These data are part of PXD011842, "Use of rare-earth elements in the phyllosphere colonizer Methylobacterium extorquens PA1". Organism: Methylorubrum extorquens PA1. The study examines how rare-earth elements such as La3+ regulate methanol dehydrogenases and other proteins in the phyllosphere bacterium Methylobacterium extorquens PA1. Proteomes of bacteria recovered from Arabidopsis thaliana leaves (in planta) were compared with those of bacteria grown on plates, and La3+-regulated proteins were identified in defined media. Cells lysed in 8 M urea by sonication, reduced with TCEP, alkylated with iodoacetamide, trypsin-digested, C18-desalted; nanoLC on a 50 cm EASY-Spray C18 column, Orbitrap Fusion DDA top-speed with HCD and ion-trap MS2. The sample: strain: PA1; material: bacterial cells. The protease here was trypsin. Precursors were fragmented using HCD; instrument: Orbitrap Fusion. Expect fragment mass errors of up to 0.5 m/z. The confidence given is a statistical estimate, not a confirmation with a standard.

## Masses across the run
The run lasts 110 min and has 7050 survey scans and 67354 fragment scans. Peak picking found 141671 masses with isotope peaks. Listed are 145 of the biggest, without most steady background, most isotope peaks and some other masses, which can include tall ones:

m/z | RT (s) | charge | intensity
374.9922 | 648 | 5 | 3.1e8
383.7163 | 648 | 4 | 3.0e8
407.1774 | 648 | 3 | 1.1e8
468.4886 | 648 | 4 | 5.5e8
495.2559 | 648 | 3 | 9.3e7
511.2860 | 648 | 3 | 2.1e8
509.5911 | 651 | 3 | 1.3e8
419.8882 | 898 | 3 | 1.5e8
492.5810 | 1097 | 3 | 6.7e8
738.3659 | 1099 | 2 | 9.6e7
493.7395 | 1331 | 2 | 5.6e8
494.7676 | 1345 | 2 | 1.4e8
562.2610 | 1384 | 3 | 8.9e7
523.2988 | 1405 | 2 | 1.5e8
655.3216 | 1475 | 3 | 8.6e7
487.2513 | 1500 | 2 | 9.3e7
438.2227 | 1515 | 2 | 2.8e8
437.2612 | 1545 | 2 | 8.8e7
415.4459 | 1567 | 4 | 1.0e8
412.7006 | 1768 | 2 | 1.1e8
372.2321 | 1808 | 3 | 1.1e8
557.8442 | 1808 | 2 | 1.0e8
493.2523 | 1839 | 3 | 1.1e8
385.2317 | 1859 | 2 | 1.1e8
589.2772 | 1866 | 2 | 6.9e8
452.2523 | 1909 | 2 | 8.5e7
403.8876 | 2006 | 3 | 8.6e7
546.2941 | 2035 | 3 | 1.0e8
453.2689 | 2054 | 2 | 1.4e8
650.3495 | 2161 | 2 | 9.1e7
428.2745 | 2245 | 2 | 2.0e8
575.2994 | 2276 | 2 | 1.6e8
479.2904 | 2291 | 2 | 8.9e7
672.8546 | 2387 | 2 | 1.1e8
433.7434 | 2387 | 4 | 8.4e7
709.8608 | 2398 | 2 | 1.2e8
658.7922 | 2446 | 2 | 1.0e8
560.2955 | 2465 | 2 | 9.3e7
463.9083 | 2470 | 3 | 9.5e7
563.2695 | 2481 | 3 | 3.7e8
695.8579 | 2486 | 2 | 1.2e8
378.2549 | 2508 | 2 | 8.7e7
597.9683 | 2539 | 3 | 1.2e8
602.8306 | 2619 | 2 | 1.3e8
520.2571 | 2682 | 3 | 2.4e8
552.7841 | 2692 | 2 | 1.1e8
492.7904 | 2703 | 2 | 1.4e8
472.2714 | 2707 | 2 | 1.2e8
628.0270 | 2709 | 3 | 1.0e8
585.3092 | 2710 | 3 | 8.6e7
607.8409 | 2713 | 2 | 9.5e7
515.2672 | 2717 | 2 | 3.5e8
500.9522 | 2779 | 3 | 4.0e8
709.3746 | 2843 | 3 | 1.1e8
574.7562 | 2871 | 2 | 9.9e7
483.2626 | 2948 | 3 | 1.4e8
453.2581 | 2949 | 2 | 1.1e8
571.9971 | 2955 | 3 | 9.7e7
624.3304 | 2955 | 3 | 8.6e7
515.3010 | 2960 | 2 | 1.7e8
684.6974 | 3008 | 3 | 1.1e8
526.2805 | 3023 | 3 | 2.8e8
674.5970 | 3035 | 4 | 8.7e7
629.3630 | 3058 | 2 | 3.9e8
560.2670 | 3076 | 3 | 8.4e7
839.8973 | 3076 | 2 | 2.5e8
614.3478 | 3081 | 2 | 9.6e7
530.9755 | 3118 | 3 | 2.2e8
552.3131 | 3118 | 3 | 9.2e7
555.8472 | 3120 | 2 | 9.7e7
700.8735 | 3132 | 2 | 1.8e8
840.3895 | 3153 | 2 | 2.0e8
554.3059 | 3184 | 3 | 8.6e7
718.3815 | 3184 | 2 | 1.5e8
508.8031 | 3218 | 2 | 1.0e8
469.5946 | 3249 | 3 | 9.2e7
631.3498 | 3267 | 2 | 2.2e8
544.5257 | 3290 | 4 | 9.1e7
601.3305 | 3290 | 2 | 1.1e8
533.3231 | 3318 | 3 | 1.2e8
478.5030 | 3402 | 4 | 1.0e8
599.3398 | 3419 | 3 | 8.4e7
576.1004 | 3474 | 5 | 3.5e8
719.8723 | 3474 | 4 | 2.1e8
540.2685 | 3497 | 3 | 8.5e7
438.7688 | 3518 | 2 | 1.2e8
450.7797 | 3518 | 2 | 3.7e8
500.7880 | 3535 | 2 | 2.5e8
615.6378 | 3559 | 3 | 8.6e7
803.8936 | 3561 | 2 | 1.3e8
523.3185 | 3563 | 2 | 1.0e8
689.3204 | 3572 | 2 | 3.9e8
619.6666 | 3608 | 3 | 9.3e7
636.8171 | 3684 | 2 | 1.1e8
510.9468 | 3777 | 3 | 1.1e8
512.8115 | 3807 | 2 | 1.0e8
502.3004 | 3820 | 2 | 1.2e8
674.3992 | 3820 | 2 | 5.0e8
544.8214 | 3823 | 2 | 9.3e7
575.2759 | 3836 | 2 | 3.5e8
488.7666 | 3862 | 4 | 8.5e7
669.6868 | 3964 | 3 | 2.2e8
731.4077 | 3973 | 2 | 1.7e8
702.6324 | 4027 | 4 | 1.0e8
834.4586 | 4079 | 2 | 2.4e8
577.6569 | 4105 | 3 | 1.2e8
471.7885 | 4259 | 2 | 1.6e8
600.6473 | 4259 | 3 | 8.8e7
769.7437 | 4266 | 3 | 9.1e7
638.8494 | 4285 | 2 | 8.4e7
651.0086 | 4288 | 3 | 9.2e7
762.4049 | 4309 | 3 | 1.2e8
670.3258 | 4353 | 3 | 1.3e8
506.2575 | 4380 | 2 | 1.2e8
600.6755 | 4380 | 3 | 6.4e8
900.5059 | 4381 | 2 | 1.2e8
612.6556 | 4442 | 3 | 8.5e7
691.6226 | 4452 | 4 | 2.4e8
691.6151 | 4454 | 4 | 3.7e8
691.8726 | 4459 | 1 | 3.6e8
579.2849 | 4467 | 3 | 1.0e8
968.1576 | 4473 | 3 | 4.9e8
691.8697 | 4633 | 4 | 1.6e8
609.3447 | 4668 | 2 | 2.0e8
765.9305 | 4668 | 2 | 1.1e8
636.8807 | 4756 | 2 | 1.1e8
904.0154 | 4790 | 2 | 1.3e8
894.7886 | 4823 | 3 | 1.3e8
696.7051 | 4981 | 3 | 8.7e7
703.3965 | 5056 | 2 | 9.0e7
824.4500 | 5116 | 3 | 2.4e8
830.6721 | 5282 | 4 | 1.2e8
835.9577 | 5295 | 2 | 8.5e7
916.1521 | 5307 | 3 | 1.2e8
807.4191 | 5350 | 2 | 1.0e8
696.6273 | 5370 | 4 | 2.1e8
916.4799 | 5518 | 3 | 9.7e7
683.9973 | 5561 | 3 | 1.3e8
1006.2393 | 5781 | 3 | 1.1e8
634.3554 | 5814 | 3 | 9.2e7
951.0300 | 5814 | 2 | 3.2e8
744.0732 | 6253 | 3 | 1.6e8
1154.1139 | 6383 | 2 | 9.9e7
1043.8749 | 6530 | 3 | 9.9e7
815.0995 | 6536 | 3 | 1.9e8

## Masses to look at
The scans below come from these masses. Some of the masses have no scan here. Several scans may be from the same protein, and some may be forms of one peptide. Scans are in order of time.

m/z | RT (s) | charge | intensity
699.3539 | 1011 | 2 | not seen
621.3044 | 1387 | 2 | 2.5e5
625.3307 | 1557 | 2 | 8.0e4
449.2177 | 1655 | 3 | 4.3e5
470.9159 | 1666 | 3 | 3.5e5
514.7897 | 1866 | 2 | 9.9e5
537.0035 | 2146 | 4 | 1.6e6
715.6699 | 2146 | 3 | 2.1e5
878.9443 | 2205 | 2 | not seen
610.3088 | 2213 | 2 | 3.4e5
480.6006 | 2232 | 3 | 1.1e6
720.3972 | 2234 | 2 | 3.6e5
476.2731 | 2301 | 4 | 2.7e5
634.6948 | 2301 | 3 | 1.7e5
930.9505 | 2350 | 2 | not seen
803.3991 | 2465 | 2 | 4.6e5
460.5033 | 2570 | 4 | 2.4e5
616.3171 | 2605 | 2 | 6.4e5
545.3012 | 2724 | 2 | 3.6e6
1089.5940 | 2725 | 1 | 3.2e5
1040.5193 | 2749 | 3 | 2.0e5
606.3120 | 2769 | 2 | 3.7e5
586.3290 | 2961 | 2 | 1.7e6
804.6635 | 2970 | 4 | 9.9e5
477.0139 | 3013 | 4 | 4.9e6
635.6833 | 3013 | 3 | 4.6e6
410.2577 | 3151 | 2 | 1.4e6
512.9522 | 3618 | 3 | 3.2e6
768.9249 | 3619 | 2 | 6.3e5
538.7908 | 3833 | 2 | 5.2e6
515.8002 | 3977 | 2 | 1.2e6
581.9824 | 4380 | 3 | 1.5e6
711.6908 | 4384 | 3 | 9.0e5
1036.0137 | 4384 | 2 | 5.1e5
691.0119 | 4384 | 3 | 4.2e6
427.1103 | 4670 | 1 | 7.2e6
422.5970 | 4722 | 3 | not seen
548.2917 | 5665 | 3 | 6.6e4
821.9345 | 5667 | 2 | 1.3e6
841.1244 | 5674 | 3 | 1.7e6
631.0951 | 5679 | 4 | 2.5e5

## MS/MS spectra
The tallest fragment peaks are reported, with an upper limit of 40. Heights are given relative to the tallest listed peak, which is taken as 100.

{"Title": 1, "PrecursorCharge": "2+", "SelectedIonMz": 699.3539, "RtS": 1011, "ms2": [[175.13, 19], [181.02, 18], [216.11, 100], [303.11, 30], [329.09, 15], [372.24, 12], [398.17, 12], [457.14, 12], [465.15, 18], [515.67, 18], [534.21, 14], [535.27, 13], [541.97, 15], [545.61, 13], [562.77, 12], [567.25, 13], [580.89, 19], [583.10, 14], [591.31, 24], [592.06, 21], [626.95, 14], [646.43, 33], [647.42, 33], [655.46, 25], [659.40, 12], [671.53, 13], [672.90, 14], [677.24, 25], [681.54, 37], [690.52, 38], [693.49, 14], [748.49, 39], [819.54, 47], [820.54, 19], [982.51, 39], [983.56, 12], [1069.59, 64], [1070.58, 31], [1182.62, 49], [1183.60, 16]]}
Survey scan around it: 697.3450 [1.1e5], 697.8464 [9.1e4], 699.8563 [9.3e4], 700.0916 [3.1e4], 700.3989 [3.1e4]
Leading candidate: SQLSYATNTEKR 99%
Peak annotations: y1 at 175.13; b2 at 216.11; y2 at 303.11; b3 at 329.09; b4-H2O at 398.17; y10^2 at 592.06; parent-H2O^2 at 690.52; y6 at 748.49; y7 at 819.54; y7 M+1 at 820.54; y8 at 982.51; y8 M+1 at 983.56; y9 at 1069.59; y9 M+1 at 1070.58; y10 at 1182.62; y10 M+1 at 1183.60

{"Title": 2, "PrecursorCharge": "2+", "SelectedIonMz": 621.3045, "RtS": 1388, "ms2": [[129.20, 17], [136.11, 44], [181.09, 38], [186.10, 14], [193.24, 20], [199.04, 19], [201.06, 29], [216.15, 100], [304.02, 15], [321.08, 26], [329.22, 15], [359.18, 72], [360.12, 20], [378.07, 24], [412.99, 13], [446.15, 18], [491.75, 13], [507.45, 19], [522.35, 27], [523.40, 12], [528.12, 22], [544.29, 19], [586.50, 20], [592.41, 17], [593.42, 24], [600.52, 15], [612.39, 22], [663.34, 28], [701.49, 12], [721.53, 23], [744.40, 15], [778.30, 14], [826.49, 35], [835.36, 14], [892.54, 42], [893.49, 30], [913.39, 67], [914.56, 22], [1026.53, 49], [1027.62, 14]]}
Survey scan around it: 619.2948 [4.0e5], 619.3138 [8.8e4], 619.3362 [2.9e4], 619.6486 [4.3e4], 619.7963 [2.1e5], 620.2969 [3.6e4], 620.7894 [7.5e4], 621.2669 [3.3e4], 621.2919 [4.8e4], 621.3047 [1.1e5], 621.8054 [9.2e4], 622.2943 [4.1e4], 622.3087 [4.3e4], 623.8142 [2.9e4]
Against scan 1, the neutral mass is about 156.10 Da lighter. Recurring here: scan 1's b2 and b3. Moved by the same mass: that scan's y6 to 592.41 (y5 here), y7 to 663.34 (y6 here), y8 to 826.49 (y7 here), y9 to 913.39 (y8 here), y10 to 1026.53 (y9 here).
Leading candidate: SQLSYATNTEK 99%
Peak annotations: y1-H2O at 129.20; immonium Y at 136.11; b2-NH3 at 199.04; b2 at 216.15; b3 at 329.22; y3-H2O at 359.18; y3-H2O M+1 at 360.12; y5 at 592.41; parent-H2O^2 at 612.39; y6 at 663.34; y7 at 826.49; y8 at 913.39; y8 M+1 at 914.56; y9 at 1026.53; y9 M+1 at 1027.62

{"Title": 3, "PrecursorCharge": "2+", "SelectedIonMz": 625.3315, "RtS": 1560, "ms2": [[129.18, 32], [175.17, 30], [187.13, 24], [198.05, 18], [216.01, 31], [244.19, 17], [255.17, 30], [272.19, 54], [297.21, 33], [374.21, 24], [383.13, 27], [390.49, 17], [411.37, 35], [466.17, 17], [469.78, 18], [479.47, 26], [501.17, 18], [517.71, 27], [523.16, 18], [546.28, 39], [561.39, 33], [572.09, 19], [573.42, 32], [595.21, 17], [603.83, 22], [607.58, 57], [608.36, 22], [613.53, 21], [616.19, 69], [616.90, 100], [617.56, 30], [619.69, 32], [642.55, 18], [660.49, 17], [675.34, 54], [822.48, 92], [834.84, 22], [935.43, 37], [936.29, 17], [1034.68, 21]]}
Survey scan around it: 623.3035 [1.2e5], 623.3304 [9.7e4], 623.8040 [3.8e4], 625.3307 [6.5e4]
Leading candidate: QSVIFEGDKAR 99%
Peak annotations: y1 at 175.17; b2-H2O at 198.05; b2 at 216.01; b3-H2O at 297.21; y3 at 374.21; y9^2 at 517.71; y5 at 546.28; y10^2 at 561.39; parent-H2O^2 at 616.19; y6 at 675.34; y7 at 822.48; y8 at 935.43; y8 M+1 at 936.29; y9 at 1034.68

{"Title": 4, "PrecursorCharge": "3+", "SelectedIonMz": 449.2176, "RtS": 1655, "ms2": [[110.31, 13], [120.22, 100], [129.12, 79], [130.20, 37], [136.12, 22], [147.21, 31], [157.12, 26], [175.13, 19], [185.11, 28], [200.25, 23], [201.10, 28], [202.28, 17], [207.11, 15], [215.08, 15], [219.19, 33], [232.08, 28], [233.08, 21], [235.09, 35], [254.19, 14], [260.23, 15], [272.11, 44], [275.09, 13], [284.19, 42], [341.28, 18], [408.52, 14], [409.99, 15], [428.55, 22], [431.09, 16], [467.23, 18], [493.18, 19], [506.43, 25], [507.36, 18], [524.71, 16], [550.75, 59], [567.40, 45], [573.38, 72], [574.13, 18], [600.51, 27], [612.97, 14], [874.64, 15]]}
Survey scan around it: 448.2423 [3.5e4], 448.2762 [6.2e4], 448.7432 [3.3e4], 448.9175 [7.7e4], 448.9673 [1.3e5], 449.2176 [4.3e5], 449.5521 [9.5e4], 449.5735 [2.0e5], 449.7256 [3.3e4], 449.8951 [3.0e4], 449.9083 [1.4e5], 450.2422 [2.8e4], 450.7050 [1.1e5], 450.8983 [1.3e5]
Leading candidate: NSDLAYDPHVSK 90%
Peak annotations: immonium H at 110.31; y1-H2O at 129.12; immonium Y at 136.12; y1 at 147.21; b2-NH3 at 185.11; y5^2 at 284.19; y5 at 567.40; b11^2 at 600.51

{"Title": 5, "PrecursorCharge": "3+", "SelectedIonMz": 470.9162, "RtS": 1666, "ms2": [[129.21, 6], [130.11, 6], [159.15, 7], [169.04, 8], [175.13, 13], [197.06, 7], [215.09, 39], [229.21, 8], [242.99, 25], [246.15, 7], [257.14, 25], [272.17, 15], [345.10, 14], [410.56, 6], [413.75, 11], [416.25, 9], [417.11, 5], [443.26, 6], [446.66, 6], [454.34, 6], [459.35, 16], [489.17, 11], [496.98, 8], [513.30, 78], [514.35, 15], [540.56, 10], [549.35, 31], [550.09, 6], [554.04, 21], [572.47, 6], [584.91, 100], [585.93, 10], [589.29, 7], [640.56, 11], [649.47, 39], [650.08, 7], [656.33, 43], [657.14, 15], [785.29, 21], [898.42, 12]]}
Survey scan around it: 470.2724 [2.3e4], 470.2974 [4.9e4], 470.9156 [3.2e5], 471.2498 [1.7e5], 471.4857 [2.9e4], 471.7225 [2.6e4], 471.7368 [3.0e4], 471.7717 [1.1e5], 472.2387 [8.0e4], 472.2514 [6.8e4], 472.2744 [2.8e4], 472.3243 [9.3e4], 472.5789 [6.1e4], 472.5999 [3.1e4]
Leading candidate: LEAPRDTDPAVAR 99%
Peak annotations: y1 at 175.13; a2 at 215.09; y2-NH3 at 229.21; b2 at 242.99; y2 at 246.15; y5^2 at 257.14; y3 at 345.10; y8-H2O^2 at 413.75; y4 at 416.25; b9-H2O^2 at 489.17; y5 at 513.30; y5 M+1 at 514.35; y10^2 or b5-H2O at 549.35; y11^2 at 584.91; y12^2 at 649.47; b8 at 898.42

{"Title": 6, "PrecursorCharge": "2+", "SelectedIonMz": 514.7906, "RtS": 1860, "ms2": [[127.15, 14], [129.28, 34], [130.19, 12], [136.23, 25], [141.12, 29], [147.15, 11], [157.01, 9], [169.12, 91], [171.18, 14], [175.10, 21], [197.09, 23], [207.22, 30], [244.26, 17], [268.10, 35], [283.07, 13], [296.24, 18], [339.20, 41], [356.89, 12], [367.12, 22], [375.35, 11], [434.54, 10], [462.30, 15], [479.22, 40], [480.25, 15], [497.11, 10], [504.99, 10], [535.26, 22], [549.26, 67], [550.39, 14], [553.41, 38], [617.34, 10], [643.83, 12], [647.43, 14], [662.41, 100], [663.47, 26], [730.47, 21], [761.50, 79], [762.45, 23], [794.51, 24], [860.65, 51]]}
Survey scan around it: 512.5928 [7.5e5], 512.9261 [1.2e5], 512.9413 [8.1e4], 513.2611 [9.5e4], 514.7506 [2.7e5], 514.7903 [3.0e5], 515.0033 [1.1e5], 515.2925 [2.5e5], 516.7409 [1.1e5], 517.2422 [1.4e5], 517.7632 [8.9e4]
Leading candidate: APVVLSSAER 99%
Peak annotations: a2 at 141.12; y1-H2O at 157.01; b2 at 169.12; y1 at 175.10; b3 at 268.10; a4 at 339.20; b4 at 367.12; y3 at 375.35; y4 or b5-H2O at 462.30; y9^2 at 479.22; y5 at 549.26; y5 M+1 at 550.39; y6 at 662.41; y6 M+1 at 663.47; y7 at 761.50; y7 M+1 at 762.45; y8 at 860.65

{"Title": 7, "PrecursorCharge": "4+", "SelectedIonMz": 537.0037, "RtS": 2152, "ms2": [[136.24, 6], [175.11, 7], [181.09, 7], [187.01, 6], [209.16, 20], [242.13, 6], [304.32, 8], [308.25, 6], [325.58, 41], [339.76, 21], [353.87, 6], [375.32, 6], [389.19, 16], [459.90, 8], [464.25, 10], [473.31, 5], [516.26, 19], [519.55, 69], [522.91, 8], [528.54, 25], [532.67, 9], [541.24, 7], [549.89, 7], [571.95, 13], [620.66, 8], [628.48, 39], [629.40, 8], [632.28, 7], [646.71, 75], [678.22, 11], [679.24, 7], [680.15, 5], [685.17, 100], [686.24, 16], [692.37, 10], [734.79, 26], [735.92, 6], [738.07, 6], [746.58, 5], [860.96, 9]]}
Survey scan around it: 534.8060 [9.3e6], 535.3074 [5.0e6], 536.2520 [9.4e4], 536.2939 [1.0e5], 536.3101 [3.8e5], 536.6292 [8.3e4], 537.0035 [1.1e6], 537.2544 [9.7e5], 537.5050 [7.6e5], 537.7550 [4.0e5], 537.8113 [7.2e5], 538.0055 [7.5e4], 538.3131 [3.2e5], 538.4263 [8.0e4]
Leading candidate: AHGC(+57.02)DHVILYRDEDFAAR 99%
Peak annotations: immonium Y at 136.24; y1 at 175.11; a2 at 181.09; b2 at 209.16; b6^2 at 339.76; b7^2 at 389.19; y4 at 464.25; b13^3 or b5-H2O at 522.91; parent-H2O^4 at 532.67; b5 at 541.24; y9^2 at 571.95; y10^2 at 628.48; y16^3 at 646.71; b6 at 678.22; b6 M+1 at 679.24; y11^2 at 685.17; y17^3 at 692.37; y12^2 at 734.79

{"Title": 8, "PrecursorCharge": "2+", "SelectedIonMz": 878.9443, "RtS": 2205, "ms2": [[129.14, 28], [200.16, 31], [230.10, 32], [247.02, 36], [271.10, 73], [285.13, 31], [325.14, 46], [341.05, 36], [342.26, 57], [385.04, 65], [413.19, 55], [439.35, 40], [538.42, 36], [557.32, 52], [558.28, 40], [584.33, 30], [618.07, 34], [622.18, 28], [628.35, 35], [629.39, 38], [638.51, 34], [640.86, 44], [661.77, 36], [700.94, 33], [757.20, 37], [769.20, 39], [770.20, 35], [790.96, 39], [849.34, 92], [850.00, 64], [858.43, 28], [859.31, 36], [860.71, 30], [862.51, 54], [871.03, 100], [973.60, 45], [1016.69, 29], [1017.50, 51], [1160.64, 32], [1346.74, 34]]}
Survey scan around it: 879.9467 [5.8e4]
Leading candidate: AAQAAQAESATEAPLTAR 90%
Peak annotations: b3 at 271.10; b4-NH3 at 325.14; b4 at 342.26; b5 at 413.19; y5 at 557.32; a7 at 584.33; y6 at 628.35; y8 at 858.43; y10 at 1016.69

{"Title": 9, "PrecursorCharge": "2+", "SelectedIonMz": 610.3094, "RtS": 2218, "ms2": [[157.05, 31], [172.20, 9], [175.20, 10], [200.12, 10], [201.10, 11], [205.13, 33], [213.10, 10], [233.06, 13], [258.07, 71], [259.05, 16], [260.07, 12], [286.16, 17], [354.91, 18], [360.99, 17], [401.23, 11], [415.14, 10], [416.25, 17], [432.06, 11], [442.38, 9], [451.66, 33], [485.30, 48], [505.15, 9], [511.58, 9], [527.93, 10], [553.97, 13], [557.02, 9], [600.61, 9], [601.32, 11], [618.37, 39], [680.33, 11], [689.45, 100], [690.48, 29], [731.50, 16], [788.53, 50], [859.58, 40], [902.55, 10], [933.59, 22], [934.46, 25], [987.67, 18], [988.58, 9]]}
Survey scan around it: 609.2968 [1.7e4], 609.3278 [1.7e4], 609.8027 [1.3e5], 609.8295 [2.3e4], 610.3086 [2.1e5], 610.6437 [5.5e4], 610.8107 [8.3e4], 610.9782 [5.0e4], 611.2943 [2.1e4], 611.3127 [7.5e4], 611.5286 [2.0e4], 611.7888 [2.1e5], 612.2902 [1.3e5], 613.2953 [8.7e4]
Leading candidate: TMQAVASDLQR 99%
Peak annotations: y1-H2O at 157.05; y1 at 175.20; a2 at 205.13; b2 at 233.06; y2-NH3 at 286.16; b3 at 360.99; b4-NH3 at 415.14; y3 at 416.25; b4 at 432.06; y5 at 618.37; y6 at 689.45; y6 M+1 at 690.48; y7 at 788.53; y8 at 859.58; y9 at 987.67; y9 M+1 at 988.58

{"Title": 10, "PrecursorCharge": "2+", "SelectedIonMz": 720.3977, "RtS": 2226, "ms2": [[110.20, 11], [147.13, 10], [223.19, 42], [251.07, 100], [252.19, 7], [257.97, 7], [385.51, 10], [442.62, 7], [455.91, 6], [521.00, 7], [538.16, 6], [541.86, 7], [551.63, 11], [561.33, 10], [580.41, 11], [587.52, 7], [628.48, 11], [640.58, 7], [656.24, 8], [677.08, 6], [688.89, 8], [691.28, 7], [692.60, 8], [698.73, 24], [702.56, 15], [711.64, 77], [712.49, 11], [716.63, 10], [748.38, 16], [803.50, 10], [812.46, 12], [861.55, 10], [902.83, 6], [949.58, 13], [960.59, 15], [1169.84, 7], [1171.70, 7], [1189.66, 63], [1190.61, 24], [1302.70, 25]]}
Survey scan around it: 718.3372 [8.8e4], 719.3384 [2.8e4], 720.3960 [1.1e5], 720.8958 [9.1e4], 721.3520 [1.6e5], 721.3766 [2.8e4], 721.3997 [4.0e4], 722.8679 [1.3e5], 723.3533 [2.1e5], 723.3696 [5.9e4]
Leading candidate: HLGATVIGTVGSAEK 99%
Peak annotations: y1 at 147.13; a2 at 223.19; b2 at 251.07; b6-H2O at 561.33; y7 at 691.28; b7 at 692.60; parent-H2O^2 at 711.64; y8 at 748.38; y9 at 861.55; b10 at 949.58; y10 at 960.59; y13-H2O at 1171.70; y13 at 1189.66; y13 M+1 at 1190.61; y14 at 1302.70

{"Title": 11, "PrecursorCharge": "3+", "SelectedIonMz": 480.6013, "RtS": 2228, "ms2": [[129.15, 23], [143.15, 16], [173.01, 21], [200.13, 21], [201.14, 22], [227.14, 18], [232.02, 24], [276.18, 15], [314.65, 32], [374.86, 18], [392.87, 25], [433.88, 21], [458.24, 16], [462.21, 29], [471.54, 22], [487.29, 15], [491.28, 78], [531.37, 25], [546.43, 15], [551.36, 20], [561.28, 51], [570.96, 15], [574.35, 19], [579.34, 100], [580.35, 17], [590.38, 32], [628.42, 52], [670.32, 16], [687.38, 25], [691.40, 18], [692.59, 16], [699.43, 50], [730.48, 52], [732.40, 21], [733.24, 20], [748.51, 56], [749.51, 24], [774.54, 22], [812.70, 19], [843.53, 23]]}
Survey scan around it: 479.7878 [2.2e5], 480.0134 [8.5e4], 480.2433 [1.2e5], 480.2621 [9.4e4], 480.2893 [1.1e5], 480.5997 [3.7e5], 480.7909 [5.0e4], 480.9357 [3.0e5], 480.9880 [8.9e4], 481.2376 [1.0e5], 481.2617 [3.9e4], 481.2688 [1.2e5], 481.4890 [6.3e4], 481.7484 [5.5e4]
Leading candidate: HLGATVIGTVGSAEK 99%
Peak annotations: y1-H2O at 129.15; y2 at 276.18; y8^2 at 374.86; b5-H2O at 462.21; y5 at 491.28; y11^2 at 531.37; a6 at 551.36; b6-H2O at 561.28; b6 at 579.34; b6 M+1 at 580.35; y6 at 590.38; y7 at 691.40; y8 at 748.51; y9-H2O at 843.53

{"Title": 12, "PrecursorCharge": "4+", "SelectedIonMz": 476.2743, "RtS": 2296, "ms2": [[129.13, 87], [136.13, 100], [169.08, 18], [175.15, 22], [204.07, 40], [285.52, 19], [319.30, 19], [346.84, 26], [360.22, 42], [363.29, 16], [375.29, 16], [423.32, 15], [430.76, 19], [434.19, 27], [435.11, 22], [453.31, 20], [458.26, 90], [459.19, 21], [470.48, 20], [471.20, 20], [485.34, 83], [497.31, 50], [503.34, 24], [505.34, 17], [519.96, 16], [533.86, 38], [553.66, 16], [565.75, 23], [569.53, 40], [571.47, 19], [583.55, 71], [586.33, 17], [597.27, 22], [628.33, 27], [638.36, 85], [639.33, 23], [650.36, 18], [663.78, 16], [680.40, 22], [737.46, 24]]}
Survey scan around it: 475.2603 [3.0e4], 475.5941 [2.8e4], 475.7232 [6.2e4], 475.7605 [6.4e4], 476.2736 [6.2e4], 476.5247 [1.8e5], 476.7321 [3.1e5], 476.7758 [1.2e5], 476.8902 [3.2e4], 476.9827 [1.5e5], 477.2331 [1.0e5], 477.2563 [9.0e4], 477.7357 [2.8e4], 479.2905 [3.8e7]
Leading candidate: VKEITGGKGVPVVYDGVGK 99%
Peak annotations: y1-H2O at 129.13; immonium Y at 136.13; y2 at 204.07; y4 at 360.22; b4-NH3 at 453.31; b4 at 470.48; b10^2 at 485.34; b11^2 at 533.86; b5 at 571.47; b12^2 at 583.55; b18^3 at 586.33; b6 at 628.33; y6 at 638.36; y6 M+1 at 639.33; y7 at 737.46

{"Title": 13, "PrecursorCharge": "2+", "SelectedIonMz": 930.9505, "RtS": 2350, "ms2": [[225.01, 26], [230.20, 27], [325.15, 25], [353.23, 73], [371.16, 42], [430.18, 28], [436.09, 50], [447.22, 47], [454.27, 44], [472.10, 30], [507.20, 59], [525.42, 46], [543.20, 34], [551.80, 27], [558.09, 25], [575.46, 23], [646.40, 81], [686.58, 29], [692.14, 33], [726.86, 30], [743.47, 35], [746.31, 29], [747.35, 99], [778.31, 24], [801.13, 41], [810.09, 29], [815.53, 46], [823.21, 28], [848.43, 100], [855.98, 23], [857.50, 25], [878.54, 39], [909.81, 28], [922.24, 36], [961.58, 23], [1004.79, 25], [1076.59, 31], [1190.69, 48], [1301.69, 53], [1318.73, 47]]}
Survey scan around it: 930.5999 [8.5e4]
Leading candidate: ELQTAQNDLTTAQNDAK 99%
Peak annotations: b2-H2O at 225.01; b3-H2O at 353.23; b3 at 371.16; y4-NH3 at 430.18; y4 at 447.22; b4-H2O at 454.27; b4 at 472.10; b5-H2O at 525.42; b5 at 543.20; y5 at 575.46; y6 at 646.40; y13-H2O^2 at 686.58; y14^2 at 746.31; y7 at 747.35; y15^2 at 810.09; y8 at 848.43; y16-H2O^2 at 857.50; parent-H2O^2 at 922.24; y9 at 961.58; y10 at 1076.59; y11 at 1190.69; y12 at 1318.73

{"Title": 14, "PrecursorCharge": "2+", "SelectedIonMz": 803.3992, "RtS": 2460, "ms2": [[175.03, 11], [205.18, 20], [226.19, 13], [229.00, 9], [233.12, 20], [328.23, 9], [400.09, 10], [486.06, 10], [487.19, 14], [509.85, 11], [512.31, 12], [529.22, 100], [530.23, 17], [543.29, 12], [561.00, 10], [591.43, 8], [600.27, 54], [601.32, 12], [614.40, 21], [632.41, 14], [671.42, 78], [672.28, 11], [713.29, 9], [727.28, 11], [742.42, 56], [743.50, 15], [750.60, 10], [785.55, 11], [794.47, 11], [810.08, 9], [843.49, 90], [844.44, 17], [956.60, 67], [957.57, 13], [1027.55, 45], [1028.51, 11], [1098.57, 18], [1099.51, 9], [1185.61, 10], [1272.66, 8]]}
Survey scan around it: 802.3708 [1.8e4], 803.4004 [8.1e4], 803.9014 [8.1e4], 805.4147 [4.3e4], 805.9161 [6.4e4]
Leading candidate: TMTSSAALTAAAPQER 99%
Peak annotations: y1 at 175.03; a2 at 205.18; b2 at 233.12; y4-NH3 at 512.31; y4 at 529.22; y4 M+1 at 530.23; y5 at 600.27; y5 M+1 at 601.32; b7-H2O at 632.41; y6 at 671.42; y6 M+1 at 672.28; y7 at 742.42; y7 M+1 at 743.50; parent-H2O^2 at 794.47; y8 at 843.49; y8 M+1 at 844.44; y9 at 956.60; y9 M+1 at 957.57; y10 at 1027.55; y10 M+1 at 1028.51; y11 at 1098.57; y11 M+1 at 1099.51; y12 at 1185.61; y13 at 1272.66

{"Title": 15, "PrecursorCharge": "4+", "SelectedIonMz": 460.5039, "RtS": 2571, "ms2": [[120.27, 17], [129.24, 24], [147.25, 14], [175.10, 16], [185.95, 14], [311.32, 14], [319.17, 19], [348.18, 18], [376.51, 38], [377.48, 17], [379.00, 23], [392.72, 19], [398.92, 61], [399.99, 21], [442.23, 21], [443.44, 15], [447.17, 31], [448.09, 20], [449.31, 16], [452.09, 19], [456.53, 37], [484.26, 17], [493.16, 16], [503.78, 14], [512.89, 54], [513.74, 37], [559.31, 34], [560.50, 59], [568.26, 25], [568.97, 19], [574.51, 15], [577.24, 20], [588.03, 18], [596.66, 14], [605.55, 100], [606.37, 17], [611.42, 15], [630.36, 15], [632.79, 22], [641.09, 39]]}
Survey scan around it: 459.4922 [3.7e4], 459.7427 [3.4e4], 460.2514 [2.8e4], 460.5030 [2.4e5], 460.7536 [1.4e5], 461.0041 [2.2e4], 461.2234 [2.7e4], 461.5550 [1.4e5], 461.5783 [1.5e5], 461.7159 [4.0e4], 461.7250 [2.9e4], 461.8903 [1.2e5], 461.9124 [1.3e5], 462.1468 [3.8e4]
Leading candidate: KMGEIAGQLDTPRPLGR 99%
Peak annotations: y1 at 175.10; y7^2 at 398.92; y4 at 442.23; y9^2 at 512.89; b5 at 559.31; y10^2 at 577.24; y11^2 at 605.55; b6 at 630.36; y12^2 at 641.09

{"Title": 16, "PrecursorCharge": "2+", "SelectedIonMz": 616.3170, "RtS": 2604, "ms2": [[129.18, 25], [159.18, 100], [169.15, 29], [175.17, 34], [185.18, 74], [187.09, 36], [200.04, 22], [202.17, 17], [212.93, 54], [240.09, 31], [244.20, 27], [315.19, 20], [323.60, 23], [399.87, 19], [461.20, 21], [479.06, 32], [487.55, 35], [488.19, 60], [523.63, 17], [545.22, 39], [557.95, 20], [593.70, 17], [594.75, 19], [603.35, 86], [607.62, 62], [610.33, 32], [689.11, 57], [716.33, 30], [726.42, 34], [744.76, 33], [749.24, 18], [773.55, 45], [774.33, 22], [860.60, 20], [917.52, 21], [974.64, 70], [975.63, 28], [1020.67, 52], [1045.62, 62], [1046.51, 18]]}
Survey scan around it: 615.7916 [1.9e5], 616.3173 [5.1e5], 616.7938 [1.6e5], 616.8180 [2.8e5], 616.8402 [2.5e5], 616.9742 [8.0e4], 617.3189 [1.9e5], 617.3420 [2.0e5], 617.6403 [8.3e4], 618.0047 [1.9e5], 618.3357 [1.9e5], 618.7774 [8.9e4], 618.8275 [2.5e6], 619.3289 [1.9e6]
Leading candidate: VSAGGSGLDALER 99%
Peak annotations: a2 at 159.18; b2-H2O at 169.15; y1 at 175.17; b2 at 187.09; b3-H2O at 240.09; b4 at 315.19; y4 at 488.19; y11^2 at 523.63; y12-H2O^2 at 557.95; y5 at 603.35; parent-H2O^2 at 607.62; y6 at 716.33; b9-H2O at 726.42; y7 at 773.55; y8 at 860.60; y9 at 917.52; y10 at 974.64; y10 M+1 at 975.63; y11 at 1045.62; y11 M+1 at 1046.51

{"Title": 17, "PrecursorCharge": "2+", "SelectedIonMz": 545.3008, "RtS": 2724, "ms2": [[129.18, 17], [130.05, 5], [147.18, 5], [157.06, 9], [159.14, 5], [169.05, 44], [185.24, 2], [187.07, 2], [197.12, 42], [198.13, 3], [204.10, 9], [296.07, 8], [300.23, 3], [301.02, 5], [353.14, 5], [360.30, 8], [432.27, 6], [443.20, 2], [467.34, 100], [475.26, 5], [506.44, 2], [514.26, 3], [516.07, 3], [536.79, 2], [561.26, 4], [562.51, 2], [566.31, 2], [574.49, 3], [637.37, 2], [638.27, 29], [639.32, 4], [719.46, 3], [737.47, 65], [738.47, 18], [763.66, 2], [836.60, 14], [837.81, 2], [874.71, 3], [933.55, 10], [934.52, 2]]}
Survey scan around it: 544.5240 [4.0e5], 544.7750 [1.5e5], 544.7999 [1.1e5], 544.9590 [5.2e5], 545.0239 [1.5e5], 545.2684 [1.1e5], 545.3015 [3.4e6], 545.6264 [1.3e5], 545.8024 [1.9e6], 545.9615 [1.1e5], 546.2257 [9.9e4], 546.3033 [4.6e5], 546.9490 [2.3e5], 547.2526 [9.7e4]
Compared with scan 12, the neutral mass is about 812.48 Da lighter. Recurring here: that scan's y2, y4, y6 and y7.
Leading candidate: GVPVVYDGVGK 99%
Peak annotations: a2 or y1-H2O at 129.18; y1 at 147.18; b2 at 157.06; y2-NH3 at 187.07; y2 at 204.10; b4 at 353.14; y4 at 360.30; y9^2 at 467.34; y5 at 475.26; y6 at 638.27; y6 M+1 at 639.32; y7-H2O at 719.46; y7 at 737.47; y7 M+1 at 738.47; y8 at 836.60; y9 at 933.55; y9 M+1 at 934.52

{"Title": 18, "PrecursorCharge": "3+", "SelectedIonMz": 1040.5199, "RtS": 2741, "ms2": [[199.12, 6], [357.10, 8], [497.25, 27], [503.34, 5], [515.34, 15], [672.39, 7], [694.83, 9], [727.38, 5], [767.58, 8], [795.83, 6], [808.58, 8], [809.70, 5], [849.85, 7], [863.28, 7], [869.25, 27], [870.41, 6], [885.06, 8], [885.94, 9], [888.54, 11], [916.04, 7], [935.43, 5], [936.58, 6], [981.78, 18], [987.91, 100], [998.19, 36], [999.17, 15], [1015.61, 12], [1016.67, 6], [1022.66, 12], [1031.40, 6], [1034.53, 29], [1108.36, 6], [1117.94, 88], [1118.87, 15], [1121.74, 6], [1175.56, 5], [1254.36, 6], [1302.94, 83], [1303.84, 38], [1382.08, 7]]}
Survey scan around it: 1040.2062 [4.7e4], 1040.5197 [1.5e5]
Leading candidate: GTPTGTPTGDPAAPEARPVASTAPAASADVAASR via the M+1 peak 90%
Peak annotations: b4 at 357.10; b6-H2O at 497.25; y5 at 503.34; b6 at 515.34; y7-NH3 at 672.39; y18^2 at 849.85; y28^3 at 869.25; y19^2 at 885.06; y32^3 at 987.91; y21^2 at 998.19; y11 at 1015.61; y11 M+1 at 1016.67; parent-H2O^3 at 1034.53; y24^2 at 1117.94; y25^2 at 1175.56; y27^2 at 1254.36; y28^2 at 1302.94; y30^2 at 1382.08

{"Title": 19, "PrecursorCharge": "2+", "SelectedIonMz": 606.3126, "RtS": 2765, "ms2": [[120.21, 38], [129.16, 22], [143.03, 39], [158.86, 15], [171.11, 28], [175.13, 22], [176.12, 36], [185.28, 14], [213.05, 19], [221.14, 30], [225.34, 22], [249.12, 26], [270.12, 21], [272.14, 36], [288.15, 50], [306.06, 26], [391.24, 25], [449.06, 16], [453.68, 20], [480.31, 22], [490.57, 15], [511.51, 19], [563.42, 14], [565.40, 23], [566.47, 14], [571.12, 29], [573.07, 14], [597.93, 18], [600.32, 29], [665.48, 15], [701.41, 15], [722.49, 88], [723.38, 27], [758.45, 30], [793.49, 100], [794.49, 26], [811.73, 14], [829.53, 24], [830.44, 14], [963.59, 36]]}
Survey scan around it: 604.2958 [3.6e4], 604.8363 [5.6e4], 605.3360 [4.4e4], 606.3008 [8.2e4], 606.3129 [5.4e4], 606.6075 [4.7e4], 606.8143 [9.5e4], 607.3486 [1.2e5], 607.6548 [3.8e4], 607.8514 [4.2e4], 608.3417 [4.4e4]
Leading candidate: FTGIAGGQASFR 99%
Peak annotations: y1 at 175.13; a2 at 221.14; b2 at 249.12; b3-H2O at 288.15; b3 at 306.06; a4 or y3-H2O at 391.24; y4 at 480.31; y6 at 665.48; y7 at 722.49; y7 M+1 at 723.38; y8 at 793.49; y8 M+1 at 794.49; y10 at 963.59

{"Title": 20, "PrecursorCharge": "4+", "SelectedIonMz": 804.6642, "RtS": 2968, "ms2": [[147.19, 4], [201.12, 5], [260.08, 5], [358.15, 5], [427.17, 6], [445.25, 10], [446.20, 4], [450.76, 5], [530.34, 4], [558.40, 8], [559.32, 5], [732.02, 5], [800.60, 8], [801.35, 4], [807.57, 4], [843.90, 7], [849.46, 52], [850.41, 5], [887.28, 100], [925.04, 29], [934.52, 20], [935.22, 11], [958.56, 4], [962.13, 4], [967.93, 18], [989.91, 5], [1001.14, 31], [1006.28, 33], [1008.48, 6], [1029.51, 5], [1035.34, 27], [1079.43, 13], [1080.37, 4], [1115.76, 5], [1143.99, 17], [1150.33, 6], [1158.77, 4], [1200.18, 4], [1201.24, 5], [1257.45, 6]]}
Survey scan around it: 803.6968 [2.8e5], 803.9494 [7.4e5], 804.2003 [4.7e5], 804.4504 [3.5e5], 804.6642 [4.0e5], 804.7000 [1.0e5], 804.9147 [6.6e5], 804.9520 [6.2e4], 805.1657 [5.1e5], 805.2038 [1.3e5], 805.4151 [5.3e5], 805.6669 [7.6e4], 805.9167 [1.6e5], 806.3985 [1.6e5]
Leading candidate: LSDELLEPGAGRPGSGRPAAPEASPAATGGADIK 90%
Peak annotations: y1 at 147.19; b2 at 201.12; y2 at 260.08; b4-H2O at 427.17; b4 at 445.25; y10^2 at 450.76; b5 at 558.40; y28^3 at 849.46; y29^3 or b18-NH3^2 at 887.28; y31^3 at 967.93; y22^2 at 989.91; y32^3 or b21-H2O^2 at 1006.28; y33^3 at 1035.34; b22^2 at 1079.43; b24^2 at 1158.77

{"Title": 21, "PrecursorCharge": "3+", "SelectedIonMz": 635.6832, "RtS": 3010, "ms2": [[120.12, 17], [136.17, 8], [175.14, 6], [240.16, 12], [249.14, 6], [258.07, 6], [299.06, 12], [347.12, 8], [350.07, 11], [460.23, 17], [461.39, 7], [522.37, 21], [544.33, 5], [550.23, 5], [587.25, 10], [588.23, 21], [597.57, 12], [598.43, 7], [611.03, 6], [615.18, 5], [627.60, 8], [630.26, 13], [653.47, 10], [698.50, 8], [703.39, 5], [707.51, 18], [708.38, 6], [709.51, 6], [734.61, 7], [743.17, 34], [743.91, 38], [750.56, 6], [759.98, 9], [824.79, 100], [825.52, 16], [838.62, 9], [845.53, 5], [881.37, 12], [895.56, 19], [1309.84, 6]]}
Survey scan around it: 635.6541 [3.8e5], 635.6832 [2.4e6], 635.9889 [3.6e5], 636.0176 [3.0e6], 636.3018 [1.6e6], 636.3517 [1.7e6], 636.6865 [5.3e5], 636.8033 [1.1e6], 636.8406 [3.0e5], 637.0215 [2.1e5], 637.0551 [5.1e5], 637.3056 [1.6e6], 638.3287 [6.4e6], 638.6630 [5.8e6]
Leading candidate: GSLYATRPTLFTHIATR 99%
Peak annotations: immonium F at 120.12; immonium Y at 136.17; y1 at 175.14; b3-H2O at 240.16; b3 at 258.07; y5^2 at 299.06; y3 at 347.12; y6^2 at 350.07; y4 at 460.23; y4 M+1 at 461.39; y14^3 at 550.23; y5 at 597.57; y6 at 698.50; y12^2 at 707.51; y13^2 at 743.17; y14^2 at 824.79; y7 at 845.53; y15^2 at 881.37

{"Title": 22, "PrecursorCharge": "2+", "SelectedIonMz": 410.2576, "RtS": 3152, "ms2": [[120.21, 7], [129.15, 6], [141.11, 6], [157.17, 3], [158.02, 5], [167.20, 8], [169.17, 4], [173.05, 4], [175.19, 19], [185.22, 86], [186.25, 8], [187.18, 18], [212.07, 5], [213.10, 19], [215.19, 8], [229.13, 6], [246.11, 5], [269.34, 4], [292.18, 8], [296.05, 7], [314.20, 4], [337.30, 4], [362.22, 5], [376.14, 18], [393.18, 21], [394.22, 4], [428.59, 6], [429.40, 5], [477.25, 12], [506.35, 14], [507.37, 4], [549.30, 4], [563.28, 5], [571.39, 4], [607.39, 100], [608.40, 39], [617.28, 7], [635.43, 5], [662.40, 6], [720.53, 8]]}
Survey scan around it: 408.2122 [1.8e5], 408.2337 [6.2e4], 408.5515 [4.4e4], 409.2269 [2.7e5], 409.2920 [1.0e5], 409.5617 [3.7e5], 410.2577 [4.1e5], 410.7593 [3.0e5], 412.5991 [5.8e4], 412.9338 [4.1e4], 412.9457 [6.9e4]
Leading candidate: VITIFAR 99%
Peak annotations: immonium F at 120.21; y1-H2O at 157.17; y1-NH3 at 158.02; y1 at 175.19; a2 at 185.22; b2 at 213.10; y2-NH3 at 229.13; y2 at 246.11; b3 at 314.20; y3-NH3 at 376.14; y3 at 393.18; y3 M+1 at 394.22; y4 at 506.35; y4 M+1 at 507.37; y5 at 607.39; y5 M+1 at 608.40; y6 at 720.53

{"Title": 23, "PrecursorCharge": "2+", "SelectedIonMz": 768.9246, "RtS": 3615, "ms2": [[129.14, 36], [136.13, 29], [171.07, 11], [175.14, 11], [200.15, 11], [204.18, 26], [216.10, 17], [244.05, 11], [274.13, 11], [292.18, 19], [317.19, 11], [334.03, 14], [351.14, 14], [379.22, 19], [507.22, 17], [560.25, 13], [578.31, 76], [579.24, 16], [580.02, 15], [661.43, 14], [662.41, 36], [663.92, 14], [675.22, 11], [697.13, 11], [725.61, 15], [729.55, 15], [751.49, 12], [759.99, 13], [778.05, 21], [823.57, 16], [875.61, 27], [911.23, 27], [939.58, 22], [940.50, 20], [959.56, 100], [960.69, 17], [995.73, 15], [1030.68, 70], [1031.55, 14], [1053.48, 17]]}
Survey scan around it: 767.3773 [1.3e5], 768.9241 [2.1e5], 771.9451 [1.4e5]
Leading candidate: SGAYKAPSLPFTLGK 99%
Peak annotations: y1-H2O at 129.14; immonium Y at 136.13; y2 at 204.18; b3 at 216.10; y3 at 317.19; a4 at 351.14; b4 at 379.22; b5 at 507.22; b6-H2O at 560.25; b6 at 578.31; b6 M+1 at 579.24; y12^2 at 661.43; y6 at 662.41; b7 at 675.22; y13^2 at 697.13; y14^2 at 725.61; parent-H2O^2 at 759.99; b9 at 875.61; y9 at 959.56; y9 M+1 at 960.69; y10 at 1030.68; y10 M+1 at 1031.55

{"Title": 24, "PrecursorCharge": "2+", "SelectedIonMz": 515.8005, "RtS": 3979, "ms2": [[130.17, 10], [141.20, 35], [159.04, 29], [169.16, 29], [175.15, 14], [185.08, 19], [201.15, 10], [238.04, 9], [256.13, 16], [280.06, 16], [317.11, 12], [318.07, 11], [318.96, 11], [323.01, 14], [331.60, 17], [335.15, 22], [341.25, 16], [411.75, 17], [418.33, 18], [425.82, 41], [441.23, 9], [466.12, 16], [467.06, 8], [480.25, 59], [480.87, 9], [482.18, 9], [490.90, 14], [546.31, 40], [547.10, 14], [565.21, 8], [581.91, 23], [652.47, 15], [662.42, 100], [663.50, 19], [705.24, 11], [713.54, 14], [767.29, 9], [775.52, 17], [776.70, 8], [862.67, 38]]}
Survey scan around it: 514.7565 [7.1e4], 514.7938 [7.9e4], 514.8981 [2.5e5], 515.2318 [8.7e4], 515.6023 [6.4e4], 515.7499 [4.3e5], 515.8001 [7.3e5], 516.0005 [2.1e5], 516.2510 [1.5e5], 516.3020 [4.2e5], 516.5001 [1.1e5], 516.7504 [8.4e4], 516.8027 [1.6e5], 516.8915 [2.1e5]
Leading candidate: APSLPFTLGK 99%
Peak annotations: y1-NH3 at 130.17; a2 at 141.20; b2 at 169.16; b3 at 256.13; a4 at 341.25; y4 at 418.33; y9^2 at 480.25; y6 at 662.42; y6 M+1 at 663.50; y7 at 775.52; y7 M+1 at 776.70; y8 at 862.67

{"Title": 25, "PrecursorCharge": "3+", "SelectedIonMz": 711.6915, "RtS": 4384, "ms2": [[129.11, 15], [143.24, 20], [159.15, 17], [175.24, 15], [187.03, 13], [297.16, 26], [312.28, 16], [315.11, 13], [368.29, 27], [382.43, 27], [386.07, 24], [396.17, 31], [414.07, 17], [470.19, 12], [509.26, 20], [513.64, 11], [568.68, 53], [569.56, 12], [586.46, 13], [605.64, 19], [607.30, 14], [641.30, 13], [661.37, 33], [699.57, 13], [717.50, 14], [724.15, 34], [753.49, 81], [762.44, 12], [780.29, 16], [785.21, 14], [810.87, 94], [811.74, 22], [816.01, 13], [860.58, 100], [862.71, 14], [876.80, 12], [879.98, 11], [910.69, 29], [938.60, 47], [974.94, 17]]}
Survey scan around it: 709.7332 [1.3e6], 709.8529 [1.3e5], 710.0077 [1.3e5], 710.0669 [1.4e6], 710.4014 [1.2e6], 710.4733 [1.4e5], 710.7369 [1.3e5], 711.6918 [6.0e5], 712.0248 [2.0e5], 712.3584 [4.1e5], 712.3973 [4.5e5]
Leading candidate: EGAGVVDALGEGVTDFRVGER 99%
Peak annotations: a2 at 159.15; y1 at 175.24; b2 at 187.03; b4-H2O at 297.16; b4 at 315.11; y6^2 at 382.43; b5-H2O at 396.17; b5 at 414.07; y10^2 at 568.68; y17^3 at 607.30; y12^2 at 661.37; y14^2 at 753.49; y15^2 at 810.87; y16^2 at 860.58; y18^2 at 938.60

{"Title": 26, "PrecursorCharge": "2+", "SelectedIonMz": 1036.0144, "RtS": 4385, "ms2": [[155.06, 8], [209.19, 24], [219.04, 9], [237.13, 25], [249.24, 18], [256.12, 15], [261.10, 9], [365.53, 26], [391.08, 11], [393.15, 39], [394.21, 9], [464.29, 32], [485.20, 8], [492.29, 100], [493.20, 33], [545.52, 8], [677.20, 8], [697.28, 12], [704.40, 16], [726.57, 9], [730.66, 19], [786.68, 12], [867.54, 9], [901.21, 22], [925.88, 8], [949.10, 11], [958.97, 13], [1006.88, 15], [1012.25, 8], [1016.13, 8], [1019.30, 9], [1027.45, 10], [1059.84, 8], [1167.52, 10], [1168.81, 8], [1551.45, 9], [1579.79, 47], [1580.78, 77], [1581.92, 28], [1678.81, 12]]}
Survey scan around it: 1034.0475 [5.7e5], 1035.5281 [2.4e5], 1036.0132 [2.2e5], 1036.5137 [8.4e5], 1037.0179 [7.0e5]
Leading candidate: GVVHVPDSISDETAAAMMLK 90%
Peak annotations: b3 at 256.12; y3 at 391.08; b4 at 393.15; b4 M+1 at 394.21; a5 at 464.29; b5 at 492.29; b5 M+1 at 493.20; b7 at 704.40; y18-H2O^2 at 949.10; y11 at 1167.52; y15 at 1579.79; y16 at 1678.81

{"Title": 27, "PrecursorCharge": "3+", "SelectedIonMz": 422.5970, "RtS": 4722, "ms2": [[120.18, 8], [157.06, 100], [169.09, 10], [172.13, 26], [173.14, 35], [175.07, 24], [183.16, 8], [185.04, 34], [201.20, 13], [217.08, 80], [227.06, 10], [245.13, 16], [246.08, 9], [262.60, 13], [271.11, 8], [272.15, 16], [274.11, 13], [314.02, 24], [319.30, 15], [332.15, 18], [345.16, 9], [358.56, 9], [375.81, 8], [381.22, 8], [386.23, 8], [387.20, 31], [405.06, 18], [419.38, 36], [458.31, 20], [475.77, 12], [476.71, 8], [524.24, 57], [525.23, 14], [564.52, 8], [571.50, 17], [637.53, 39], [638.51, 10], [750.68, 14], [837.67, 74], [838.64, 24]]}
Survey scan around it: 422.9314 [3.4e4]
Leading candidate: ALMISLLHLVR 99%
Peak annotations: a2 or y1-H2O at 157.06; y1 at 175.07; b2 at 185.04; y4^2 at 262.60; y2 at 274.11; y5^2 at 319.30; y6^2 at 375.81; y3 at 387.20; y7^2 at 419.38; y8^2 at 475.77; y4 at 524.24; y4 M+1 at 525.23; y5 at 637.53; y5 M+1 at 638.51; y7 at 837.67; y7 M+1 at 838.64

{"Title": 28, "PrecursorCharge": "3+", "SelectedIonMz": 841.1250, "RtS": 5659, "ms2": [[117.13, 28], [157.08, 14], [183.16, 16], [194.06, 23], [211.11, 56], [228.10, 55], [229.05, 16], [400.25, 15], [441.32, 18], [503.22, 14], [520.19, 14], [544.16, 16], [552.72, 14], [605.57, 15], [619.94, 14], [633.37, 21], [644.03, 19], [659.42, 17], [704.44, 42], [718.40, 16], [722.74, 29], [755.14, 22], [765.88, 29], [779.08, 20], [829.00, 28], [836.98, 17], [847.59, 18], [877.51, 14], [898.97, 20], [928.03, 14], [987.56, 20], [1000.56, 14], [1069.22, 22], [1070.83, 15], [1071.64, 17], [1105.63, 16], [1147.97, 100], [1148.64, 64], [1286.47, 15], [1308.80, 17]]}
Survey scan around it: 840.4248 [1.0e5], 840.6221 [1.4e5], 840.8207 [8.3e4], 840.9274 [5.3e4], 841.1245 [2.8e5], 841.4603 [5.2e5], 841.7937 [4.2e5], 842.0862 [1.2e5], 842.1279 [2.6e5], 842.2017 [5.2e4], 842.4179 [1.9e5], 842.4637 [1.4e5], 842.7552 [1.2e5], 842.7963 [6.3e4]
Leading candidate: VQPGDTILFHAAAGGVGLIATQWAK 90%
Peak annotations: b2-NH3 at 211.11; b2 at 228.10; y10^2 at 544.16; y5 at 633.37; y6 at 704.44; b15^2 at 718.40; y9 at 987.56; y21^2 at 1070.83; y23^2 at 1147.97

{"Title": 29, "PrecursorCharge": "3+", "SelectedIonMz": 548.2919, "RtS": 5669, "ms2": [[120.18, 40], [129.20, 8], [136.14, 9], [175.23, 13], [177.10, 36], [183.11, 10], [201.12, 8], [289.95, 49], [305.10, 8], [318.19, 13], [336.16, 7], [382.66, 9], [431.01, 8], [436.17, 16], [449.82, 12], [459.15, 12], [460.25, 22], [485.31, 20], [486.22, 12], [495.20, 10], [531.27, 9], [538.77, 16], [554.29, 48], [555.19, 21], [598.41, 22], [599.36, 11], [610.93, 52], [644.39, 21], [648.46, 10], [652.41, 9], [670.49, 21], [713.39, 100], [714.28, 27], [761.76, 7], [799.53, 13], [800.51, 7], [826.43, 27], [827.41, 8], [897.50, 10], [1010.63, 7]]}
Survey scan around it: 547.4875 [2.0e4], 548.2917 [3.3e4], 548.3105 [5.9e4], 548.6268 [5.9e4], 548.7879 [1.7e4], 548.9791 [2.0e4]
Leading candidate: QTAVGVNFIDIYFR 90%
Peak annotations: immonium F at 120.18; immonium Y at 136.14; y1 at 175.23; b7^2 at 336.16; y3 at 485.31; y4 at 598.41; y4 M+1 at 599.36; b7-H2O or b12-H2O^2 at 652.41; b7 at 670.49; y5 at 713.39; y5 M+1 at 714.28; y6 at 826.43; y6 M+1 at 827.41

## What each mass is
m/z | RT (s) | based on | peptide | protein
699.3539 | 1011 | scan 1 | SQLSYATNTEKR | Efflux RND transporter periplasmic adaptor subunit (A0AAX3WK98)
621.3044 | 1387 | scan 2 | SQLSYATNTEK | Efflux RND transporter periplasmic adaptor subunit (A0AAX3WK98)
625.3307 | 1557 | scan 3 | QSVIFEGDKAR | Efflux RND transporter periplasmic adaptor subunit (A0AAX3WK98)
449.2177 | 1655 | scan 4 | NSDLAYDPHVSK | Oxidoreductase, FAD-binding subunit putative molybdopterin oxidoreductase, xanthine dehydrogenase family (A0A2N9AQK4)
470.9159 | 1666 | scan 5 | LEAPRDTDPAVAR | Sel1 domain protein repeat-containing protein (B7KVI2)
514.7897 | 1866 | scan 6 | APVVLSSAER | Sel1 domain protein repeat-containing protein (B7KVI2)
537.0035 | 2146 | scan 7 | AHGC(+57.02)DHVILYRDEDFAAR | Alcohol dehydrogenase zinc-binding domain protein (B7L2K4)
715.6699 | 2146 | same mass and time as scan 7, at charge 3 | AHGC(+57.02)DHVILYRDEDFAAR | Alcohol dehydrogenase zinc-binding domain protein (B7L2K4)
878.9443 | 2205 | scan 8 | AAQAAQAESATEAPLTAR | Sel1 domain protein repeat-containing protein (B7KVI2)
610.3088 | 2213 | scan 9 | TMQAVASDLQR | Sel1 domain protein repeat-containing protein (B7KVI2)
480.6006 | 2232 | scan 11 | HLGATVIGTVGSAEK | Alcohol dehydrogenase zinc-binding domain protein (B7L2K4)
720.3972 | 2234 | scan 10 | HLGATVIGTVGSAEK | Alcohol dehydrogenase zinc-binding domain protein (B7L2K4)
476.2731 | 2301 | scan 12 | VKEITGGKGVPVVYDGVGK | Alcohol dehydrogenase zinc-binding domain protein (B7L2K4)
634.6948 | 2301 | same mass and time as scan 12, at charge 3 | VKEITGGKGVPVVYDGVGK | Alcohol dehydrogenase zinc-binding domain protein (B7L2K4)
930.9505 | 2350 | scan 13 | ELQTAQNDLTTAQNDAK | Efflux RND transporter periplasmic adaptor subunit (A0AAX3WK98)
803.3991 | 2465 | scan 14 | TMTSSAALTAAAPQER | Sel1 domain protein repeat-containing protein (B7KVI2)
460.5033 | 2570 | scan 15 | KMGEIAGQLDTPRPLGR | Sel1 domain protein repeat-containing protein (B7KVI2)
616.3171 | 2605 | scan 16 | VSAGGSGLDALER | Sel1 domain protein repeat-containing protein (B7KVI2)
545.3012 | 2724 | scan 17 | GVPVVYDGVGK | Alcohol dehydrogenase zinc-binding domain protein (B7L2K4)
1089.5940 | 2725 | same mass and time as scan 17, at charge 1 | GVPVVYDGVGK | Alcohol dehydrogenase zinc-binding domain protein (B7L2K4)
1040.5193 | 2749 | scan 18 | GTPTGTPTGDPAAPEARPVASTAPAASADVAASR via the M+1 peak | Sel1 domain protein repeat-containing protein (B7KVI2)
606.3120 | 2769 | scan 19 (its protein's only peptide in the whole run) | FTGIAGGQASFR | Pentapeptide repeat-containing protein (A0AAX3WF92) (rests on one peptide)
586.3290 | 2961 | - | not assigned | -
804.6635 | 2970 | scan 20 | LSDELLEPGAGRPGSGRPAAPEASPAATGGADIK | Sel1 domain protein repeat-containing protein (B7KVI2)
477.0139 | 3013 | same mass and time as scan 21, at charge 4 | GSLYATRPTLFTHIATR | Alcohol dehydrogenase zinc-binding domain protein (B7L2K4)
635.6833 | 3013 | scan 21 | GSLYATRPTLFTHIATR | Alcohol dehydrogenase zinc-binding domain protein (B7L2K4)
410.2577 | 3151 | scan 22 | VITIFAR | Efflux RND transporter periplasmic adaptor subunit (A0AAX3WK98)
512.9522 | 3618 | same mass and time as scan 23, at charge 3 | SGAYKAPSLPFTLGK | Alcohol dehydrogenase zinc-binding domain protein (B7L2K4)
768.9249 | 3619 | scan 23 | SGAYKAPSLPFTLGK | Alcohol dehydrogenase zinc-binding domain protein (B7L2K4)
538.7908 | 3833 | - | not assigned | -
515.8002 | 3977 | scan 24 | APSLPFTLGK | Alcohol dehydrogenase zinc-binding domain protein (B7L2K4)
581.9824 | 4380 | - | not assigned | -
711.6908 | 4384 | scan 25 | EGAGVVDALGEGVTDFRVGER | Alcohol dehydrogenase zinc-binding domain protein (B7L2K4)
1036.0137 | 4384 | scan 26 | GVVHVPDSISDETAAAMMLK | Alcohol dehydrogenase zinc-binding domain protein (B7L2K4)
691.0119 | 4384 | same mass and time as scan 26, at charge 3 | GVVHVPDSISDETAAAMMLK | Alcohol dehydrogenase zinc-binding domain protein (B7L2K4)
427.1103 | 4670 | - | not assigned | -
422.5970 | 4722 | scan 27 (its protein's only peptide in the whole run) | ALMISLLHLVR | MFS transporter (A0AAX3WGX6) (rests on one peptide)
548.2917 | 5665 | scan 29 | QTAVGVNFIDIYFR | Alcohol dehydrogenase zinc-binding domain protein (B7L2K4)
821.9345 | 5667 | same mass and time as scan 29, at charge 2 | QTAVGVNFIDIYFR | Alcohol dehydrogenase zinc-binding domain protein (B7L2K4)
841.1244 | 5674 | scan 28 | VQPGDTILFHAAAGGVGLIATQWAK | Alcohol dehydrogenase zinc-binding domain protein (B7L2K4)
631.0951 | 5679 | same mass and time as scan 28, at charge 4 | VQPGDTILFHAAAGGVGLIATQWAK | Alcohol dehydrogenase zinc-binding domain protein (B7L2K4)

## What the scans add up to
- Scans 1, 2, 3, 13 and 22: 5 peptides of Efflux RND transporter periplasmic adaptor subunit (KEC54_07025, A0AAX3WK98, Methylorubrum extorquens). These scans cover residues 108-114, 152-163, 177-193 and 354-364 of its 417 residues.
- Scans 5, 6, 8, 9, 14, 15, 16, 18 and 20: 9 peptides of Sel1 domain protein repeat-containing protein (Mchl_3570, B7KVI2, Methylorubrum extorquens). These scans cover residues 172-188, 283-293, 468-480, 489-501, 589-614, 658-691, 701-718 and 772-805 of its 1110 residues.
- Scans 7, 10, 11, 12, 17, 21, 23, 24, 25, 26, 28 and 29: 11 peptides of Alcohol dehydrogenase zinc-binding domain protein (Mchl_4272, B7L2K4, Methylorubrum extorquens). These scans cover residues 34-83, 103-122, 136-175, 181-217 and 255-271 of its 323 residues.